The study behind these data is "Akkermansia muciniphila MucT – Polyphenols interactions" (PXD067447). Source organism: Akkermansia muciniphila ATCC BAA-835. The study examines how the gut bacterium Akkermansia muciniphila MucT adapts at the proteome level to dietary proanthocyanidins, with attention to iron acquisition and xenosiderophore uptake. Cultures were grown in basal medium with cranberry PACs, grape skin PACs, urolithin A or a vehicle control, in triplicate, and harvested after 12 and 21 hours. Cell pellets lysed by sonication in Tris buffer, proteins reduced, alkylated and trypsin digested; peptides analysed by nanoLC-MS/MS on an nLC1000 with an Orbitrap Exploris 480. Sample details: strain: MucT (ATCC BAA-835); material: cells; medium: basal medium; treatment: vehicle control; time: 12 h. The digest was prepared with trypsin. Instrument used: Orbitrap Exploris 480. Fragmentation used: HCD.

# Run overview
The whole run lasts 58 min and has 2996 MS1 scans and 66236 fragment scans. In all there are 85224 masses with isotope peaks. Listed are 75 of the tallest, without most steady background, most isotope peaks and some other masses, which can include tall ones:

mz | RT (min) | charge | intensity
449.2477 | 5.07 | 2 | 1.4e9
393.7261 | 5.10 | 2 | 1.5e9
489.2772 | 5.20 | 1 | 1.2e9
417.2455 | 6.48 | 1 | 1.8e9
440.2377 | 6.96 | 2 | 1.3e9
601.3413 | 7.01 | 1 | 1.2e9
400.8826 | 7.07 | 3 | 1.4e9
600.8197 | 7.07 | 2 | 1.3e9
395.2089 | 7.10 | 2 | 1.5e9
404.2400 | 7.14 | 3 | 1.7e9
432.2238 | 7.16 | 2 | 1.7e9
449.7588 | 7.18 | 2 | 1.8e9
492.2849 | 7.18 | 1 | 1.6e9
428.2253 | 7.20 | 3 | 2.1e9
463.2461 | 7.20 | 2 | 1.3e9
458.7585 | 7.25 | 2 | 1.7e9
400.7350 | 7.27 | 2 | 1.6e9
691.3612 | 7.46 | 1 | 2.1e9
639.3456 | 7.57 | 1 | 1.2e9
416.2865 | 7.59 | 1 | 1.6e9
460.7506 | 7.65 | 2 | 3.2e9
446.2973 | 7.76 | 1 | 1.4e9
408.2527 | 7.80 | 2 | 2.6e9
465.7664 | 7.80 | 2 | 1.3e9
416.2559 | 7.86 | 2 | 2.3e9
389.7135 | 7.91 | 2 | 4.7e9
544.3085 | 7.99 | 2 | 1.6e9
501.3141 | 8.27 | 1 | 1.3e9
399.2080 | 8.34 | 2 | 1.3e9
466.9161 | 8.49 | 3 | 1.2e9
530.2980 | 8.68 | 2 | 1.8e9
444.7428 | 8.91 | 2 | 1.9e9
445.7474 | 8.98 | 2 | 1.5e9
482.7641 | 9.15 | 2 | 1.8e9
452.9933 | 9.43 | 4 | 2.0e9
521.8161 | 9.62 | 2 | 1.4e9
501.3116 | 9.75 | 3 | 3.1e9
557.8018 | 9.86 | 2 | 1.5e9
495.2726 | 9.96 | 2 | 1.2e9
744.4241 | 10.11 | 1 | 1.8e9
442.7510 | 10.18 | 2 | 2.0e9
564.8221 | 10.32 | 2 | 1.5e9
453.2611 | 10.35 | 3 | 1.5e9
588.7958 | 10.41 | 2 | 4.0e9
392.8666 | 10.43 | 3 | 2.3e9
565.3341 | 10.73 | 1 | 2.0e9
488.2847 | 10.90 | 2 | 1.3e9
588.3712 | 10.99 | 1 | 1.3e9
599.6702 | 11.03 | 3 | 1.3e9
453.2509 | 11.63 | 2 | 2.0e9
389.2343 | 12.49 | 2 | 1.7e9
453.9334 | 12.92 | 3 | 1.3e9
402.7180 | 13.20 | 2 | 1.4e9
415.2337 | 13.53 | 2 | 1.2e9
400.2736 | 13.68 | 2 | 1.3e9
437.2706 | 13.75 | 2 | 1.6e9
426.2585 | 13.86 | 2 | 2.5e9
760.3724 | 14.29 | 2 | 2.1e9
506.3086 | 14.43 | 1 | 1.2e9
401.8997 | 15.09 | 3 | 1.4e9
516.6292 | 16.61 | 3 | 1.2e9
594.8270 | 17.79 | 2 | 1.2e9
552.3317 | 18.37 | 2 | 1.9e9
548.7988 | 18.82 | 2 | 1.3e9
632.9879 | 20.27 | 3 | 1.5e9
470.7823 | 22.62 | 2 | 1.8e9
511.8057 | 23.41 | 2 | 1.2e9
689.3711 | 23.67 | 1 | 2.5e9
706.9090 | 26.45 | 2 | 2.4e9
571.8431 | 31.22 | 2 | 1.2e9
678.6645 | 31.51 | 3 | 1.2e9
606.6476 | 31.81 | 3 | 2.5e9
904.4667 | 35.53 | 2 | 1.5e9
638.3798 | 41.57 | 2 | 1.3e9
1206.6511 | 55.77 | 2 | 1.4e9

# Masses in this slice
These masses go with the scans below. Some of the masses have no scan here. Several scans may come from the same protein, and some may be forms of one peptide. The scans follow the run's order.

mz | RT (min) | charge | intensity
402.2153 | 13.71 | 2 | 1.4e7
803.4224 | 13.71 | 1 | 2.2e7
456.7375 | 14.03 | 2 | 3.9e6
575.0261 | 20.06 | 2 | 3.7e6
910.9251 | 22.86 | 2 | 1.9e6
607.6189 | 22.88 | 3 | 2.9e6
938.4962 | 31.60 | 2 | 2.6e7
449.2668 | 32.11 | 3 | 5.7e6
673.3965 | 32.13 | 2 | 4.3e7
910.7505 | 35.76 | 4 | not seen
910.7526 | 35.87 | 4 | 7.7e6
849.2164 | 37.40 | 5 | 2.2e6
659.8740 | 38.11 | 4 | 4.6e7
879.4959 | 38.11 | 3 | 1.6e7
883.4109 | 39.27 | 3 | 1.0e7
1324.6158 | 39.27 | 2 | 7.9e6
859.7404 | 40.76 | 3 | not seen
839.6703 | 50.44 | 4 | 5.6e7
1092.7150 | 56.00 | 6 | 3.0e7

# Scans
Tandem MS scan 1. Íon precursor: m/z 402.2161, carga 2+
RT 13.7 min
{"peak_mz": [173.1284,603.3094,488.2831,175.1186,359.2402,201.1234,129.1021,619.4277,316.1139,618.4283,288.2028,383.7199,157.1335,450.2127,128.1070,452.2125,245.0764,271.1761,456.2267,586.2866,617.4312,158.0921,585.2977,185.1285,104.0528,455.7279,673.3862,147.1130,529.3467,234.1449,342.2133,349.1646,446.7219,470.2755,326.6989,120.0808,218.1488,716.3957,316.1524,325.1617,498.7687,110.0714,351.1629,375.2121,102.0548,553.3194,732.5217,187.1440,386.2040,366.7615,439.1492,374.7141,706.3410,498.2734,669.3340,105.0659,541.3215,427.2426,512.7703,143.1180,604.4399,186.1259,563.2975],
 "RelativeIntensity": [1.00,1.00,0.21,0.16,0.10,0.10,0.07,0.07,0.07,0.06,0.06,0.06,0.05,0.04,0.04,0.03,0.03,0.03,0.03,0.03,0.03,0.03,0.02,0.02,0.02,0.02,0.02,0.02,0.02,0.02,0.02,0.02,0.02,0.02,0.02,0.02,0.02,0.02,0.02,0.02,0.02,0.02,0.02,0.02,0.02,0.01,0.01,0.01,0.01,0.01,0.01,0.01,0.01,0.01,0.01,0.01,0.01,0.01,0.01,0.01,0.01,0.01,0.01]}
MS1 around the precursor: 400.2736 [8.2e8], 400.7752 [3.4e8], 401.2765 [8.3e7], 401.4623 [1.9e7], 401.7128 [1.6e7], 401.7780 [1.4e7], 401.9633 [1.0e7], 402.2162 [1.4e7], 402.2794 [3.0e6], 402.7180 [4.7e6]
Proposed sequence: SIDEAIR (0.99)
Assignments: {"imm(E)": 102.0548, "internal AI-CO": 157.1335, "y1-NH3": 158.0921, "a2": 173.1284, "y1": 175.1186, "internal AI": 185.1285, "b2": 201.1234, "internal DE": 245.0764, "y2-NH3": 271.1761, "y2": 288.2028, "internal DEA": 316.1139, "b3": 316.1524, "y3-NH3": 342.2133, "y3": 359.2402, "y4-H2O": 470.2755, "y4": 488.2831, "y5-H2O": 585.2977, "y5-NH3": 586.2866, "y5": 603.3094, "y6": 716.3957}

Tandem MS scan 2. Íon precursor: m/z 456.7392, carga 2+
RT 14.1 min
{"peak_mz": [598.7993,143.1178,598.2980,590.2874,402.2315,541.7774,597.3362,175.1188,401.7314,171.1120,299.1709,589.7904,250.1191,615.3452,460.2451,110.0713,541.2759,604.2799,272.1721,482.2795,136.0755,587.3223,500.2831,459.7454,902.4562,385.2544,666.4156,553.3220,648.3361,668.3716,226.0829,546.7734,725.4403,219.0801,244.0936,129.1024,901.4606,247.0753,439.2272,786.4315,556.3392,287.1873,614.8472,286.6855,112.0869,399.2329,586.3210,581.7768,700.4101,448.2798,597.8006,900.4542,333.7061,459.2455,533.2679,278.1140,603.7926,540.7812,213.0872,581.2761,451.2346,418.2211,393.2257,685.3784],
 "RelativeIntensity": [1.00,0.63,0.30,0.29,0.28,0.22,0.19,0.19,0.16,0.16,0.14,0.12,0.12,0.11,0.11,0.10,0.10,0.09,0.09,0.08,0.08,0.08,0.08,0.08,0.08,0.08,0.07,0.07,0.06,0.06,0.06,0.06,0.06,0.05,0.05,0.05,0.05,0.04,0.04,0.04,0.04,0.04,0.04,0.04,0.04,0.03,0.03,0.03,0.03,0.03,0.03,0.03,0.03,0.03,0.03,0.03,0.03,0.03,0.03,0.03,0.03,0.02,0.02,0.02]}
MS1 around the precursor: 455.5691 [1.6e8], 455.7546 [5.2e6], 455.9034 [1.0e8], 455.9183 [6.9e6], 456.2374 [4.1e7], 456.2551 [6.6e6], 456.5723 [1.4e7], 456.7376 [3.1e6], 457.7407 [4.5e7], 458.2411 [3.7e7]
Proposed sequence: DMLAHAVR (0.90)
Assignments: {"imm(H)": 110.0713, "imm(R-NH3)": 112.0869, "y1": 175.1188, "a2": 219.0801, "b2": 247.0753, "y6²⁺": 333.7061, "y7²⁺": 399.2329, "y4": 482.2795, "y5": 553.3220, "y6": 666.4156}
Likely also present: ENAPDIPR, 2+, precursor 456.23. Ions: b2 244.0936, y2 272.1721, y3 385.2544, y4 500.2831, y5 597.3362, y6 668.3716

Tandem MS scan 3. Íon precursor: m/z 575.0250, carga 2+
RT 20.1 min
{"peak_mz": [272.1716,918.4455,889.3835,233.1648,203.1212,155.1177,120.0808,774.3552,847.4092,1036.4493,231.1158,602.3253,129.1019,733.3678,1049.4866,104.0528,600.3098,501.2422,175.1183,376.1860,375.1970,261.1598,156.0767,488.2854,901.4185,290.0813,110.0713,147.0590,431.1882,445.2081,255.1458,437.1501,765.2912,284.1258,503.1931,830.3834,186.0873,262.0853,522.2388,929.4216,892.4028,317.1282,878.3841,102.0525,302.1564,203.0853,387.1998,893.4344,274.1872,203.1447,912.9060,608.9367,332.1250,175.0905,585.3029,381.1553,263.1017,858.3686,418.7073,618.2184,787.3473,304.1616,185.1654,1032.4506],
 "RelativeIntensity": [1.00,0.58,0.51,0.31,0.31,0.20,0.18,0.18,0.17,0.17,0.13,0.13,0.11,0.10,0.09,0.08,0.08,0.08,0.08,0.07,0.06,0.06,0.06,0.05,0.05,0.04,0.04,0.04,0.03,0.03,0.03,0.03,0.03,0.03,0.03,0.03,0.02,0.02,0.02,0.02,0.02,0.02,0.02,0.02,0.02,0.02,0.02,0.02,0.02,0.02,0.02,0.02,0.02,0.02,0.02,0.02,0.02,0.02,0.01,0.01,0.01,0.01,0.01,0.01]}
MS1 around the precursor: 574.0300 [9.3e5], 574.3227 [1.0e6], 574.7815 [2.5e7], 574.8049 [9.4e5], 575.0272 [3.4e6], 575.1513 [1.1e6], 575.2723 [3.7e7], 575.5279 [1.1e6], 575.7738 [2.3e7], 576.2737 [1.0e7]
Proposed sequence: not identified
Seems to contain ions of: VMANMNIAER, 2+, precursor 574.78. Ions: y1 175.1183, b2 231.1158, y2 304.1616, y3 375.1970, y4 488.2854, y5 602.3253, y6 733.3678, y7 847.4092, y8 918.4455, y9 1049.4866

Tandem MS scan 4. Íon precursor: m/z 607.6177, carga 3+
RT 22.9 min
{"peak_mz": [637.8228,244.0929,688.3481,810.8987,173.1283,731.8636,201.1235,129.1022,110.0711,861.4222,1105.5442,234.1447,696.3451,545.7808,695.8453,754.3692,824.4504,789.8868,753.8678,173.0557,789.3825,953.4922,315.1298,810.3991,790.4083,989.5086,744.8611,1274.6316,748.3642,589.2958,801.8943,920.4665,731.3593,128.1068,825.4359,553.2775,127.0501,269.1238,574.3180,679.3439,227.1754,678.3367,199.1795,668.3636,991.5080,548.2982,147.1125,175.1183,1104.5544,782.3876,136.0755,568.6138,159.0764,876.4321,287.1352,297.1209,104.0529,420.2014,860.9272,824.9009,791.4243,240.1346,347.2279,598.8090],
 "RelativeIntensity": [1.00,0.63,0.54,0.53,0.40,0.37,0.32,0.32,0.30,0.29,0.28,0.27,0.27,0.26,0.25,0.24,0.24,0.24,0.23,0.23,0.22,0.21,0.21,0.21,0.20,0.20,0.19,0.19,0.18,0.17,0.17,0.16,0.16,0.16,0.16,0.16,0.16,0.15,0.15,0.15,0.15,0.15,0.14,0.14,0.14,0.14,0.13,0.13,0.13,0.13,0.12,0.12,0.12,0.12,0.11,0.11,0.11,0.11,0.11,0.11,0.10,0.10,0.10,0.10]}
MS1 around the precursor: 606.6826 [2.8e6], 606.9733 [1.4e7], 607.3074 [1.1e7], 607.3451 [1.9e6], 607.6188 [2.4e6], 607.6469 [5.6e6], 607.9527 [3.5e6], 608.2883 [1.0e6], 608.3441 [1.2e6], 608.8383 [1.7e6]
Proposed sequence: GDAAMTPSHEGVASYLSK (0.90)
Assignments: {"imm(M)": 104.0529, "imm(H)": 110.0711, "y1-H2O": 129.1022, "imm(Y)": 136.0755, "y1": 147.1125, "internal AS": 159.0764, "b2": 173.0557, "internal LS-CO": 173.1283, "internal LS": 201.1235, "y2": 234.1447, "b3": 244.0929, "a4": 287.1352, "b4-H2O": 297.1209, "b4": 315.1298, "y3": 347.2279, "y10²⁺": 545.7808, "y11²⁺": 589.2958, "y12²⁺": 637.8228, "y6": 668.3636, "y13-H2O²⁺": 679.3439, "y13²⁺": 688.3481, "y14-H2O²⁺": 744.8611, "y14²⁺": 753.8678, "y14²⁺ iso1": 754.3692, "y15²⁺": 789.3825, "y15²⁺ iso1": 789.8868, "y8": 824.4504, "y16²⁺": 824.9009, "y9": 953.4922, "y12": 1274.6316}

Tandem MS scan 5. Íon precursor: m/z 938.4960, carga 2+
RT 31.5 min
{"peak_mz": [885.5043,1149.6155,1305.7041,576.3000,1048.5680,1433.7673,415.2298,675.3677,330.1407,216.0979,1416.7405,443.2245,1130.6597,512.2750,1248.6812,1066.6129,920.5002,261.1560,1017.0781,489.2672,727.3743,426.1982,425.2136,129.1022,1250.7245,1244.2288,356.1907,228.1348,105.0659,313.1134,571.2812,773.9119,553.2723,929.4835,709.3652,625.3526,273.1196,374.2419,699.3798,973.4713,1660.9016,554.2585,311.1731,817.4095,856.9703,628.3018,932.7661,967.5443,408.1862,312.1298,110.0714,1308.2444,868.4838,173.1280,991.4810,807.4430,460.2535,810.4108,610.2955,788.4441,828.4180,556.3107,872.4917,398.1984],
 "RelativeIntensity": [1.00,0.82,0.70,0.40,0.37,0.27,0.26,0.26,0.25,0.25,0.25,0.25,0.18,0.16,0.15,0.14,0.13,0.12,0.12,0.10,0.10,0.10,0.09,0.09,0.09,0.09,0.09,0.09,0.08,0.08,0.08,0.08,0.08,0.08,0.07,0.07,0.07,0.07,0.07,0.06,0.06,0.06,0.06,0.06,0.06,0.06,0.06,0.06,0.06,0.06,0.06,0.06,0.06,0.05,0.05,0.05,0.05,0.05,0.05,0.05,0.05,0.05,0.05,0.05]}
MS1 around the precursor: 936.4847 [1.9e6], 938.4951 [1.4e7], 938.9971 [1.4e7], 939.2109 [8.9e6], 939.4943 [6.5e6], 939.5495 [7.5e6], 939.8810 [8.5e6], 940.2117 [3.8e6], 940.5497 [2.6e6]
Proposed sequence: SQGGIQGVTYPIVSDINK (0.99)
Assignments: {"y1-H2O": 129.1022, "b2": 216.0979, "internal IN": 228.1348, "y2": 261.1560, "b3": 273.1196, "b4-H2O": 312.1298, "b4-NH3": 313.1134, "b4": 330.1407, "internal QGGI": 356.1907, "y3": 374.2419, "a5": 415.2298, "b5-H2O": 425.2136, "b5-NH3": 426.1982, "b5": 443.2245, "y4": 489.2672, "internal PIVSD": 512.2750, "b6-H2O": 553.2723, "b6-NH3": 554.2585, "b6": 571.2812, "y5": 576.3000, "b7-H2O": 610.2955, "internal PIVSDI": 625.3526, "b7": 628.3018, "y6": 675.3677, "a8": 699.3798, "b8-H2O": 709.3652, "b8": 727.3743, "y7": 788.4441, "b9-H2O": 810.4108, "b9": 828.4180, "y8-NH3": 868.4838, "y8": 885.5043, "parent-H2O²⁺": 929.4835, "b10-H2O": 973.4713, "b10": 991.4810, "y9": 1048.5680, "y10": 1149.6155, "y11": 1248.6812, "y12": 1305.7041, "y13-NH3": 1416.7405, "y13": 1433.7673, "y16": 1660.9016}

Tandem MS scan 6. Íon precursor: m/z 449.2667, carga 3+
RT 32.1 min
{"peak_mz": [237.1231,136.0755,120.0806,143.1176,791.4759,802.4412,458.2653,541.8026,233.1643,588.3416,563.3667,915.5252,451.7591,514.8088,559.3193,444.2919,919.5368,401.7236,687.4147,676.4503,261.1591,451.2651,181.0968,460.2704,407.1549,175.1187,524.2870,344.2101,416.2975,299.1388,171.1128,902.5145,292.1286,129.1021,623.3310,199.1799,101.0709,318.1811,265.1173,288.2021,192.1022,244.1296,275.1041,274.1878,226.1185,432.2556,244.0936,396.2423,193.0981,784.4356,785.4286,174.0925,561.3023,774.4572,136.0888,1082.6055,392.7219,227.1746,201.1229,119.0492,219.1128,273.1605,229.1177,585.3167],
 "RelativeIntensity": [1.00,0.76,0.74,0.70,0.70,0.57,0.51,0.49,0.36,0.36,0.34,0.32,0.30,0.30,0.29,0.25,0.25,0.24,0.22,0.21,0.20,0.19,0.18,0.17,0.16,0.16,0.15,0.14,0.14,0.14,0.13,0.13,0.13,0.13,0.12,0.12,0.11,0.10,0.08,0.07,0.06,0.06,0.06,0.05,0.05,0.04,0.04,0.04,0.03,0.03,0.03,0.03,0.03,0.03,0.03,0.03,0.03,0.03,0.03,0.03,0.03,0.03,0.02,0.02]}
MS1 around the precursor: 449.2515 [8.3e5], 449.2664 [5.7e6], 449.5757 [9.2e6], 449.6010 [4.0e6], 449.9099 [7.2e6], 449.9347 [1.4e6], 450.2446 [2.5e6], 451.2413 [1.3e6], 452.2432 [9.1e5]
Proposed sequence: GLFLIDKDGIVR (0.99)
Assignments: {"imm(F)": 120.0806, "a2": 143.1176, "b2": 171.1128, "y1": 175.1187, "internal LI-CO": 199.1799, "internal ID-CO": 201.1229, "internal LI": 227.1746, "internal ID": 229.1177, "internal LF-CO": 233.1643, "internal DK": 244.1296, "internal LF": 261.1591, "y2": 274.1878, "b3": 318.1811, "y6²⁺": 344.2101, "y7-H2O²⁺": 392.7219, "y7²⁺": 401.7236, "y4": 444.2919, "y8²⁺": 458.2653, "y9²⁺": 514.8088, "y5": 559.3193, "y10²⁺": 588.3416, "y6": 687.4147, "y7-H2O": 784.4356, "y7": 802.4412, "y8": 915.5252}
Likely also present: TYYQDIFKLR, 3+, precursor 449.58. Ions: b2 265.1173, y2 288.2021, y3 416.2975, y4 563.3667, y5 676.4503, y6 791.4759, y7 919.5368, y8 1082.6055

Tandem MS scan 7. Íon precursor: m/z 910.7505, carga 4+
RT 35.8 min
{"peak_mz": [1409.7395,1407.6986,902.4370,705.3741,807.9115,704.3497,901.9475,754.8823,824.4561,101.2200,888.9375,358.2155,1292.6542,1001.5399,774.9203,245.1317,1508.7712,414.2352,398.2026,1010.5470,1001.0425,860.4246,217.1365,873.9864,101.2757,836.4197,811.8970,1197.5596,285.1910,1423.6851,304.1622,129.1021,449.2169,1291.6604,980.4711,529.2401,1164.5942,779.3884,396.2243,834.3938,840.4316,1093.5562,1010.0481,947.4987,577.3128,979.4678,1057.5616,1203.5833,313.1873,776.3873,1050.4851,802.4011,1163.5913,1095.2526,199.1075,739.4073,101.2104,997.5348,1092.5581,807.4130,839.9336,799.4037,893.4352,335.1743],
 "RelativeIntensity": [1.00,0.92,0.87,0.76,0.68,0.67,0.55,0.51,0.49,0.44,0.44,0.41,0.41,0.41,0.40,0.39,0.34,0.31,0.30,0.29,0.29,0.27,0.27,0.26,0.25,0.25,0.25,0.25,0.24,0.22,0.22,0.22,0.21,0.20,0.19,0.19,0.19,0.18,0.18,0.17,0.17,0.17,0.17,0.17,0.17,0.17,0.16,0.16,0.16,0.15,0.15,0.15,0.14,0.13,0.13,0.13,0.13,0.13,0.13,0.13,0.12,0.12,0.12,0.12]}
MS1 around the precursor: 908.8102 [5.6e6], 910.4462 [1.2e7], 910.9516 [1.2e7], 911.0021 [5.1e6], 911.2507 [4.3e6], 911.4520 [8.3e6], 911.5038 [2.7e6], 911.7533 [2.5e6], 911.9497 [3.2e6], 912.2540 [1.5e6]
Proposed sequence: MLLIGKPAPHFSANAVVNGTIVPDFSLDQFKGKK (0.90)
Assignments: {"y1-H2O": 129.1021, "a2": 217.1365, "b2": 245.1317, "internal VVN": 313.1873, "b3": 358.2155, "y12²⁺": 705.3741, "b14²⁺": 739.4073, "b15²⁺": 774.9203, "b16²⁺": 824.4561, "b17²⁺": 873.9864, "y17²⁺": 947.4987, "b20-H2O²⁺": 1001.0425, "b20-NH3²⁺": 1001.5399, "b20²⁺": 1010.0481, "b20²⁺ iso1": 1010.5470, "y12": 1409.7395, "b29-NH3²⁺": 1508.7712}
Likely also present: TPAQMGAALAEAMKNKGM, 2+, precursor 910.45. Ions: b2 199.1075, y3 335.1743, b4 398.2026, y4 449.2169, b5 529.2401, y5 577.3128, y7 779.3884, y9 979.4678, y10 1092.5581, y11 1163.5913

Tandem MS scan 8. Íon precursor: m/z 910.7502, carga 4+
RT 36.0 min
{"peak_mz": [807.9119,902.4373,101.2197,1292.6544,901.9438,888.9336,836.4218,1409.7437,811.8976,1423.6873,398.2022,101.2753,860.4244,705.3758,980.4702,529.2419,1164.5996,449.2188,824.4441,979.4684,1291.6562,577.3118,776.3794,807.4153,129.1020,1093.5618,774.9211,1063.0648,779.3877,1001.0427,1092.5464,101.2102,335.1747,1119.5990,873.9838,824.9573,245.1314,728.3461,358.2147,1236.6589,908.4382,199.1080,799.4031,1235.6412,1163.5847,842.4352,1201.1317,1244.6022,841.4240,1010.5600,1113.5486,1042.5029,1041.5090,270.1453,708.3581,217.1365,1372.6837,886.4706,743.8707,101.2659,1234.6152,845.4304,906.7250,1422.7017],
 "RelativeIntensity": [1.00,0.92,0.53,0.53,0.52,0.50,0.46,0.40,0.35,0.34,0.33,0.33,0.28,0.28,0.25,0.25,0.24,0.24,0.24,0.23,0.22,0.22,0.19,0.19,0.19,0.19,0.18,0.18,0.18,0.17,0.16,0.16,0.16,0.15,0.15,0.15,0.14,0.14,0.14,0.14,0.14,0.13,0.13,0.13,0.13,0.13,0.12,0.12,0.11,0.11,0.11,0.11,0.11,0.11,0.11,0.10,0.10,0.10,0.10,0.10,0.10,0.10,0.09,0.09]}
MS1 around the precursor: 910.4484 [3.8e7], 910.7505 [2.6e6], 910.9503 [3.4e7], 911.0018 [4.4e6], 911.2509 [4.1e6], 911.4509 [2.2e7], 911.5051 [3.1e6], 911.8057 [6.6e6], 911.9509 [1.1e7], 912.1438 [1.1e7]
The same precursor as scan 7 and at about the same time. Shared peaks include that scan's b2, b3, b15²⁺, b16²⁺, b17²⁺, y12 and y12²⁺.
Proposed sequence: MLLIGKPAPHFSANAVVNGTIVPDFSLDQFKGKK (0.60)
Assignments: {"y1-H2O": 129.1020, "a2": 217.1365, "b2": 245.1314, "b3": 358.2147, "y12²⁺": 705.3758, "b15²⁺": 774.9211, "b16²⁺": 824.4441, "b17²⁺": 873.9838, "b20-H2O²⁺": 1001.0427, "y12": 1409.7437}
Likely also present: TPAQMGAALAEAMKNKGM, 2+, precursor 910.45. Ions: b2 199.1080, b3 270.1453, y3 335.1747, b4 398.2022, y4 449.2188, b5 529.2419, y5 577.3118, y7 779.3877, b9 841.4240, y9 979.4684, y10 1092.5464, y11 1163.5847, y13 1291.6562

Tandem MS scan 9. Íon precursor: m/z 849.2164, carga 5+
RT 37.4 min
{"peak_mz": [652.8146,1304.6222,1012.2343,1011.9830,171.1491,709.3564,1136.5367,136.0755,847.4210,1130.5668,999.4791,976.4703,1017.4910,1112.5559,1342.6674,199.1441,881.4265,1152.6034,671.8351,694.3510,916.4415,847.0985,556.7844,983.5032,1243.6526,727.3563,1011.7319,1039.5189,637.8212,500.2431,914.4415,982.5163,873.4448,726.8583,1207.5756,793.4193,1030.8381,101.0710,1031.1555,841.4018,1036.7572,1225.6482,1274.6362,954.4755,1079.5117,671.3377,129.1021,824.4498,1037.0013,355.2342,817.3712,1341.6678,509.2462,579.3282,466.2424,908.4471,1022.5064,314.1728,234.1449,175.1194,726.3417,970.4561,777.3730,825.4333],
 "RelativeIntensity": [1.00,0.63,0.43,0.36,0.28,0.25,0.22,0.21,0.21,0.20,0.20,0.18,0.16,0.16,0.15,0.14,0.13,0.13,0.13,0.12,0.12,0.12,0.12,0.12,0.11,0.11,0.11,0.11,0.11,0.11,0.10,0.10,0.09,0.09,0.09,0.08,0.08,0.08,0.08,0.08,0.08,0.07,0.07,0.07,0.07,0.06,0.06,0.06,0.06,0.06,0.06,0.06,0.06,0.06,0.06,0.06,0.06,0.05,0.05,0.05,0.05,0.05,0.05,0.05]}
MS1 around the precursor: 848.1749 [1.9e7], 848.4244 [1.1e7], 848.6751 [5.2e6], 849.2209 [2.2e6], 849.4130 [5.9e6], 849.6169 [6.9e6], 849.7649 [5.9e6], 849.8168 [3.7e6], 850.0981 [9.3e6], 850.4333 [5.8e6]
Relative to scan 4, the neutral mass is about 2421.21 Da heavier. Shared peaks include scan 4's y2, y8, y12 and y12²⁺.
Proposed sequence: VVDALQHFELYGEVCPLGWHKGDAAMTPSHEGVASYLSK (0.90)
Assignments: {"imm(Q)": 101.0710, "y1-H2O": 129.1021, "imm(Y)": 136.0755, "a2": 171.1491, "b2": 199.1441, "y2": 234.1449, "b3": 314.1728, "y12²⁺": 637.8212, "y8": 824.4498, "y24³⁺": 847.0985, "y25³⁺": 881.4265, "y26³⁺": 914.4415, "y28³⁺": 976.4703, "b28³⁺": 1022.5064, "b9": 1039.5189, "y21²⁺": 1136.5367, "b10": 1152.6034, "y12": 1274.6362}

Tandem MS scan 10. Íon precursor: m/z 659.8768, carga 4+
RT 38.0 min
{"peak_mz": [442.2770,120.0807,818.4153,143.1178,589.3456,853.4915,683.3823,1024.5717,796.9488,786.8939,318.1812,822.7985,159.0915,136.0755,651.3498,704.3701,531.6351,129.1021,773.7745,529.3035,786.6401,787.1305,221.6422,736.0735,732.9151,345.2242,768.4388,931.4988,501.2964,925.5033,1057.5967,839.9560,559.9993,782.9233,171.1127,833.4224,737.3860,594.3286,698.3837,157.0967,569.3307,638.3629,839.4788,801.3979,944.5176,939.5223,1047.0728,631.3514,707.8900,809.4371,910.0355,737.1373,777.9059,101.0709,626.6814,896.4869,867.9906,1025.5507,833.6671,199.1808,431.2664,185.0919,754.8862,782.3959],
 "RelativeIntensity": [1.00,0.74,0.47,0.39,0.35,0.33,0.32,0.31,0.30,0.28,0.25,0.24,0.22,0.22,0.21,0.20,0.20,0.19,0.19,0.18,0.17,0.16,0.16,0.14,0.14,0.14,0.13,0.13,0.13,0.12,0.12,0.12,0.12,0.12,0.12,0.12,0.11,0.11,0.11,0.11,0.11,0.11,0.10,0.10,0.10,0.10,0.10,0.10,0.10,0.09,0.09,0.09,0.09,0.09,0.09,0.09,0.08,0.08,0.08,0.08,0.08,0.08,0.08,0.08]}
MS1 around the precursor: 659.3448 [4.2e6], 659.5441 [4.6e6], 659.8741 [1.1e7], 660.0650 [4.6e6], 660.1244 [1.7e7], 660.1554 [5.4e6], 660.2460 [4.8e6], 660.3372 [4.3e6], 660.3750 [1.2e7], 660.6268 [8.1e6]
Against scan 6, this peptide measures about 1290.70 Da heavier. Recurring here: that scan's b2 and b3. Moved by the same mass, divided by the ion's charge: scan 6's y7²⁺ to 1047.0728 (y18²⁺ here).
Proposed sequence: GLFLIDKDGIVRHQLINDFPLGR (0.90)
Assignments: {"imm(Q)": 101.0709, "imm(F)": 120.0807, "a2": 143.1178, "b2": 171.1127, "y4²⁺": 221.6422, "b3": 318.1812, "y3": 345.2242, "b4": 431.2664, "y4": 442.2770, "b14³⁺": 531.6351, "b15³⁺": 569.3307, "y5": 589.3456, "b18³⁺": 683.3823, "y18³⁺": 698.3837, "y6": 704.3701, "b13²⁺": 732.9151, "y19³⁺": 736.0735, "y20³⁺": 773.7745, "b14²⁺": 796.9488, "y7-NH3": 801.3979, "y7": 818.4153, "y21³⁺": 822.7985, "y14²⁺": 839.4788, "b15²⁺": 853.4915, "y15²⁺": 867.9906, "b16²⁺": 910.0355, "y16²⁺": 925.5033, "y8": 931.4988, "b18²⁺": 1024.5717, "y18²⁺": 1047.0728}

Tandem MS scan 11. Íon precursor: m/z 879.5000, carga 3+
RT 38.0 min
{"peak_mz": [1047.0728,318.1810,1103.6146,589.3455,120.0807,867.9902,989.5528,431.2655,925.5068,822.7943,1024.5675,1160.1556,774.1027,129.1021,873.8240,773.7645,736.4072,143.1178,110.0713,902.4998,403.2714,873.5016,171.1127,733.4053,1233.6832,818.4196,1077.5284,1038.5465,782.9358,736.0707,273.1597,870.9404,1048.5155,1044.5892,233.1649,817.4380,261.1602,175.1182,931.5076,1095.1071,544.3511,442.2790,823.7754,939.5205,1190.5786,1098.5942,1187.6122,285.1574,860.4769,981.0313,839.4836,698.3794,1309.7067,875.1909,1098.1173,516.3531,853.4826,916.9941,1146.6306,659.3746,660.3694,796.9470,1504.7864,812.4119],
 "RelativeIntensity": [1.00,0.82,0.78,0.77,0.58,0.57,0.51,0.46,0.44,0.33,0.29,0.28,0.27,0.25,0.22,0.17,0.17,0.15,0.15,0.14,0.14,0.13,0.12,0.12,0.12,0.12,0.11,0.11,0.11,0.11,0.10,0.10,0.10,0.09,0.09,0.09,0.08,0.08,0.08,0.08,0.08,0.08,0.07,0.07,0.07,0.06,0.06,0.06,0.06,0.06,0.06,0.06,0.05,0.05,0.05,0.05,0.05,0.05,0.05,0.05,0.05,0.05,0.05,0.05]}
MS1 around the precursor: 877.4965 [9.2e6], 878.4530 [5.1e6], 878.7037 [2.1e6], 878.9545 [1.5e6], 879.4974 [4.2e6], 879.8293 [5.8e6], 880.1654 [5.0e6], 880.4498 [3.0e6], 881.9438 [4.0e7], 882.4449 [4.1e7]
The same neutral mass as scan 10, in a different charge state and at about the same time. The peaks in common include scan 10's y5, y7, y8, y14²⁺, y15²⁺, y16²⁺, y18²⁺ and y21³⁺.
Proposed sequence: GLFLIDKDGIVRHQLINDFPLGR (0.90)
Assignments: {"imm(H)": 110.0713, "imm(F)": 120.0807, "a2": 143.1178, "b2": 171.1127, "y1": 175.1182, "internal LF-CO": 233.1649, "internal LF": 261.1602, "b3": 318.1810, "a4": 403.2714, "b4": 431.2655, "y4": 442.2790, "a5": 516.3531, "b5": 544.3511, "y5": 589.3455, "b6": 659.3746, "y12²⁺": 733.4053, "y13²⁺": 782.9358, "b14²⁺": 796.9470, "y7": 818.4196, "y21³⁺": 822.7943, "y14²⁺": 839.4836, "b15²⁺": 853.4826, "y15²⁺": 867.9902, "parent-H2O³⁺": 873.5016, "parent-NH3³⁺": 873.8240, "b8": 902.4998, "y16-NH3²⁺": 916.9941, "y16²⁺": 925.5068, "y8": 931.5076, "y17-NH3²⁺": 981.0313, "y17²⁺": 989.5528, "b18²⁺": 1024.5675, "y18-NH3²⁺": 1038.5465, "y9": 1044.5892, "y18²⁺": 1047.0728, "y19-NH3²⁺": 1095.1071, "b19²⁺": 1098.1173, "y19²⁺": 1103.6146, "b20²⁺": 1146.6306, "y20²⁺": 1160.1556, "y21²⁺": 1233.6832, "y11": 1309.7067}

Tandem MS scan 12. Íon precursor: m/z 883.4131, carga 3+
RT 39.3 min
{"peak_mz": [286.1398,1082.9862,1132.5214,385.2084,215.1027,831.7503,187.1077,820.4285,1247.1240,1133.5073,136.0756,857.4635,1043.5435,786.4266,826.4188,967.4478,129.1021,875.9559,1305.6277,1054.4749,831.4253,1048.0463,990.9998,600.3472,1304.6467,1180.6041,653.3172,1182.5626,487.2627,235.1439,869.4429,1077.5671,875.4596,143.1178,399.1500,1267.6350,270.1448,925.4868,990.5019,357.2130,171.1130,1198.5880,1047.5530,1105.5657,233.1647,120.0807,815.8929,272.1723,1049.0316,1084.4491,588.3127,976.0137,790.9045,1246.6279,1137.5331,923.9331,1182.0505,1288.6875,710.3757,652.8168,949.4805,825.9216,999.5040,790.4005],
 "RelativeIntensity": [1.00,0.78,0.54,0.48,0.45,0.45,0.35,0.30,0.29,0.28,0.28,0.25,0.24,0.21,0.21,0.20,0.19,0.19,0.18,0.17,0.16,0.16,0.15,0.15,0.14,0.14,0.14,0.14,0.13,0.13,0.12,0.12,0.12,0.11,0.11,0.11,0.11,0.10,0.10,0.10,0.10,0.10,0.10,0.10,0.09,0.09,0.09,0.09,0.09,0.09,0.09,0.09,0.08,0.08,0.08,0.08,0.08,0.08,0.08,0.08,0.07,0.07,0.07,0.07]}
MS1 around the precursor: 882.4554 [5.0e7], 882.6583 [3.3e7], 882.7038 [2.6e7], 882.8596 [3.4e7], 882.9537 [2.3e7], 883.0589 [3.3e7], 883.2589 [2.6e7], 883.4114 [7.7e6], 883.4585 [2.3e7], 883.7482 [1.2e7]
Proposed sequence: DVAVVGC[+71.0371]STDSEFSHWAWINTPR (0.90)
Assignments: {"imm(F)": 120.0807, "internal VA-CO": 143.1178, "internal VA": 171.1130, "a2": 187.1077, "b2": 215.1027, "y2": 272.1723, "b3": 286.1398, "a4": 357.2130, "b4": 385.2084, "y4": 487.2627, "y5": 600.3472, "y6": 786.4266, "y13²⁺": 815.8929, "y7": 857.4635, "y15²⁺": 923.9331, "y16²⁺": 967.4478, "y8": 1043.5435, "y17²⁺": 1054.4749, "y18²⁺": 1082.9862, "y19²⁺": 1132.5214, "y9": 1180.6041, "y20²⁺": 1182.0505, "y20²⁺ iso1": 1182.5626, "y10": 1267.6350}

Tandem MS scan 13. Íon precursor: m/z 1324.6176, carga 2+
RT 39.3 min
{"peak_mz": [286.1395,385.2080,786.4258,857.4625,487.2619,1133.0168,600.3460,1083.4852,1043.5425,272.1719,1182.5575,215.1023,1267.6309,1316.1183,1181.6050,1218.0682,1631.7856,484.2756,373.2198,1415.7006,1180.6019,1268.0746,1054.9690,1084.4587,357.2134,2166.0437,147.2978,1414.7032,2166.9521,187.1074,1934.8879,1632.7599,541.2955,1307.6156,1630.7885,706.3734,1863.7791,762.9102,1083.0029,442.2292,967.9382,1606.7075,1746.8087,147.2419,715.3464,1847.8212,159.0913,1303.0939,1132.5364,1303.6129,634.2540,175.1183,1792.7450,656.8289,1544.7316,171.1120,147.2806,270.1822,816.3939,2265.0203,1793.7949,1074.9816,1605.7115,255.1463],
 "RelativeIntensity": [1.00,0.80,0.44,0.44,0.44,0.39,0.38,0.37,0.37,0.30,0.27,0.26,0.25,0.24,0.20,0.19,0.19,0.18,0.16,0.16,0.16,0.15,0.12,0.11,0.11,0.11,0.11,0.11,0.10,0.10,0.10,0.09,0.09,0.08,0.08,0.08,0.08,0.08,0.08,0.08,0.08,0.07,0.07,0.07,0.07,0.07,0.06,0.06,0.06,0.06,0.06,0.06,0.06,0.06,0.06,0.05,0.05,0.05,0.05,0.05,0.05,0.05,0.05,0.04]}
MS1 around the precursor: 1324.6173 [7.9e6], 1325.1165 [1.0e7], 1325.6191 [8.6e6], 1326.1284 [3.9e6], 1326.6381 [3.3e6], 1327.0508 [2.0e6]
Same neutral mass as scan 12, in a different charge state and at about the same time. The peaks in common include scan 12's y2, y4, y5, y6, y7, y8, y9 and y10.
Proposed sequence: DVAVVGC[+71.0371]STDSEFSHWAWINTPR (0.90)
Assignments: {"imm(W)": 159.0913, "internal VA": 171.1120, "y1": 175.1183, "a2": 187.1074, "b2": 215.1023, "y2-NH3": 255.1463, "internal VAV": 270.1822, "y2": 272.1719, "b3": 286.1395, "a4": 357.2134, "y3": 373.2198, "b4": 385.2080, "b5": 484.2756, "y4": 487.2619, "b6": 541.2955, "y5": 600.3460, "b7": 715.3464, "y6": 786.4258, "y7": 857.4625, "y8": 1043.5425, "y9": 1180.6019, "y9 iso1": 1181.6050, "y10": 1267.6309, "y11": 1414.7032, "y11 iso1": 1415.7006, "y13": 1630.7885}

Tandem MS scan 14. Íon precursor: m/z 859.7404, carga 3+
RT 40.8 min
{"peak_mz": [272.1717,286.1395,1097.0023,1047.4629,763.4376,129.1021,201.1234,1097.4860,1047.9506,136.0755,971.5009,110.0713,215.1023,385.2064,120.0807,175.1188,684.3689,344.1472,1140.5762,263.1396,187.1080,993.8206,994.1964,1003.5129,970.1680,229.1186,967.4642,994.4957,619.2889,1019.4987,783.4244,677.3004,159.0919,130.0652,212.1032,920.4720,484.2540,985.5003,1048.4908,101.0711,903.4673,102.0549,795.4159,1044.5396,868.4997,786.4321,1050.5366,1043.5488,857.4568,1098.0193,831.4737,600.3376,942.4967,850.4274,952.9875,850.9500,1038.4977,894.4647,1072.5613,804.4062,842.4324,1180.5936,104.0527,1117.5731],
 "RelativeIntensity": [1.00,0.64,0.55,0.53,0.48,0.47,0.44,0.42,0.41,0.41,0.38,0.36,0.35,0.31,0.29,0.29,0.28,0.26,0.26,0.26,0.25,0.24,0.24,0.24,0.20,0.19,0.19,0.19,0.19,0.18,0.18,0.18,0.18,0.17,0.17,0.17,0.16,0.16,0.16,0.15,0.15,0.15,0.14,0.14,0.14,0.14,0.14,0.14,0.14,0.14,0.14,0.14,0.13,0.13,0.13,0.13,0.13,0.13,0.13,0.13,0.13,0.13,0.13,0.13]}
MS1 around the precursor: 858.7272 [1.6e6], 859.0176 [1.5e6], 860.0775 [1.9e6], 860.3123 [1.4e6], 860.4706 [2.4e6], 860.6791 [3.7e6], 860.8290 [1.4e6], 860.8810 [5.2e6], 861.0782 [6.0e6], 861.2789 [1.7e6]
Relative to scan 12, this peptide measures about 71.02 Da lighter. Shared peaks include scan 12's b4, y2, y5, y6, y7, y8, y9 and y16²⁺. Shifted by that mass, divided by the ion's charge: scan 12's y18²⁺ to 1047.4629, y19²⁺ to 1097.0023.
Proposed sequence: DVAVVGCSTDSEFSHWAWINTPR (0.90)
Assignments: {"imm(E)": 102.0549, "imm(H)": 110.0713, "imm(F)": 120.0807, "imm(W)": 159.0919, "y1": 175.1188, "a2": 187.1080, "b2": 215.1023, "y2": 272.1717, "b3": 286.1395, "b4": 385.2064, "y5": 600.3376, "y6": 786.4321, "y7": 857.4568, "y16²⁺": 967.4642, "y8": 1043.5488, "y18²⁺": 1047.4629, "y19²⁺": 1097.0023, "y9": 1180.5936}

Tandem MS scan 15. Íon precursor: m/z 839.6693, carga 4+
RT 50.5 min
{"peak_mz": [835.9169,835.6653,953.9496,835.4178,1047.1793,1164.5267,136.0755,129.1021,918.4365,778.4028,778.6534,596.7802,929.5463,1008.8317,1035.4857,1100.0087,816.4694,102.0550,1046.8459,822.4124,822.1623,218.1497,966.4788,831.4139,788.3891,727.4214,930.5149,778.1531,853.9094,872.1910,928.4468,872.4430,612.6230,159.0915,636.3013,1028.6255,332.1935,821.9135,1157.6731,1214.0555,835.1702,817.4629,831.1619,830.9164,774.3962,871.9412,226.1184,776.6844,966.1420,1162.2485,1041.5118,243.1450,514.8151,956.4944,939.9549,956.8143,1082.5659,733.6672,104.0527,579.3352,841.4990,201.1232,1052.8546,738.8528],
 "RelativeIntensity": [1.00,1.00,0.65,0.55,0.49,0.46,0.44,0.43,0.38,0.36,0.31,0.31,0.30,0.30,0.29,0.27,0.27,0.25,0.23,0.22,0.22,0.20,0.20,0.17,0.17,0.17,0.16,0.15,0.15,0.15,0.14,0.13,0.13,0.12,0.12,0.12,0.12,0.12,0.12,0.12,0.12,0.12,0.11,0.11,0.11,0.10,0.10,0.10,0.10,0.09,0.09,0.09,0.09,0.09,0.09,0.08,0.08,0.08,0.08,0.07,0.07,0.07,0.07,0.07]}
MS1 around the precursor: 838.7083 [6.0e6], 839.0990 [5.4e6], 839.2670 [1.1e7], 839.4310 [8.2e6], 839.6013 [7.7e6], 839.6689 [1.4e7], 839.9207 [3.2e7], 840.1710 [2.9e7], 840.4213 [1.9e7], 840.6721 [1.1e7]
Proposed sequence: no confident match

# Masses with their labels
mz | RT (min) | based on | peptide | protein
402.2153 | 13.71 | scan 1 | SIDEAIR | Alkyl hydroperoxide reductase/ Thiol specific antioxidant/ Mal allergen (B2UKM2)
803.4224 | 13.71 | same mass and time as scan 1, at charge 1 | SIDEAIR | Alkyl hydroperoxide reductase/ Thiol specific antioxidant/ Mal allergen (B2UKM2)
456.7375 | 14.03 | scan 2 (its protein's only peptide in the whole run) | DMLAHAVR | Uncharacterized protein (B2UMK2) (rests on one peptide)
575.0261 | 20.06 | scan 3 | unknown | -
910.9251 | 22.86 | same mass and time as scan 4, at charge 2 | GDAAMTPSHEGVASYLSK | Alkyl hydroperoxide reductase/ Thiol specific antioxidant/ Mal allergen (B2UKM2)
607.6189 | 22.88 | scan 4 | GDAAMTPSHEGVASYLSK | Alkyl hydroperoxide reductase/ Thiol specific antioxidant/ Mal allergen (B2UKM2)
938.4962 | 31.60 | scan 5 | SQGGIQGVTYPIVSDINK | Alkyl hydroperoxide reductase/ Thiol specific antioxidant/ Mal allergen (B2UKM2)
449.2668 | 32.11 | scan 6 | GLFLIDKDGIVR | Alkyl hydroperoxide reductase/ Thiol specific antioxidant/ Mal allergen (B2UKM2)
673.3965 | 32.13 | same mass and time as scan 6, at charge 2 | GLFLIDKDGIVR | Alkyl hydroperoxide reductase/ Thiol specific antioxidant/ Mal allergen (B2UKM2)
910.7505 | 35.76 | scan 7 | MLLIGKPAPHFSANAVVNGTIVPDFSLDQFKGKK | Alkyl hydroperoxide reductase/ Thiol specific antioxidant/ Mal allergen (B2UKM2)
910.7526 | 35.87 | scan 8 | MLLIGKPAPHFSANAVVNGTIVPDFSLDQFKGKK (uncertain) | Alkyl hydroperoxide reductase/ Thiol specific antioxidant/ Mal allergen (B2UKM2), if the peptide is right
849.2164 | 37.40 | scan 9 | VVDALQHFELYGEVCPLGWHKGDAAMTPSHEGVASYLSK | Alkyl hydroperoxide reductase/ Thiol specific antioxidant/ Mal allergen (B2UKM2)
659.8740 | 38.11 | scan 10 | GLFLIDKDGIVRHQLINDFPLGR | Alkyl hydroperoxide reductase/ Thiol specific antioxidant/ Mal allergen (B2UKM2)
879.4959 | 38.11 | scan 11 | GLFLIDKDGIVRHQLINDFPLGR | Alkyl hydroperoxide reductase/ Thiol specific antioxidant/ Mal allergen (B2UKM2)
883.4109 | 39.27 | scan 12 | DVAVVGC[+71.0371]STDSEFSHWAWINTPR | Alkyl hydroperoxide reductase/ Thiol specific antioxidant/ Mal allergen (B2UKM2)
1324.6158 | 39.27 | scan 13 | DVAVVGC[+71.0371]STDSEFSHWAWINTPR | Alkyl hydroperoxide reductase/ Thiol specific antioxidant/ Mal allergen (B2UKM2)
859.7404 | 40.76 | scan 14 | DVAVVGCSTDSEFSHWAWINTPR | Alkyl hydroperoxide reductase/ Thiol specific antioxidant/ Mal allergen (B2UKM2)
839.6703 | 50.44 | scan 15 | unknown | -
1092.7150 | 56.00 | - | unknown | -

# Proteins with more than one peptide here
- Scans 1, 4, 5, 6, 7, 9, 10, 11, 12, 13 and 14: 8 peptides of Alkyl hydroperoxide reductase/ Thiol specific antioxidant/ Mal allergen (Amuc_1321, B2UKM2). These scans cover residues 1-34, 67-107 and 139-207 of its 207 residues. Scan 8 may belong here too.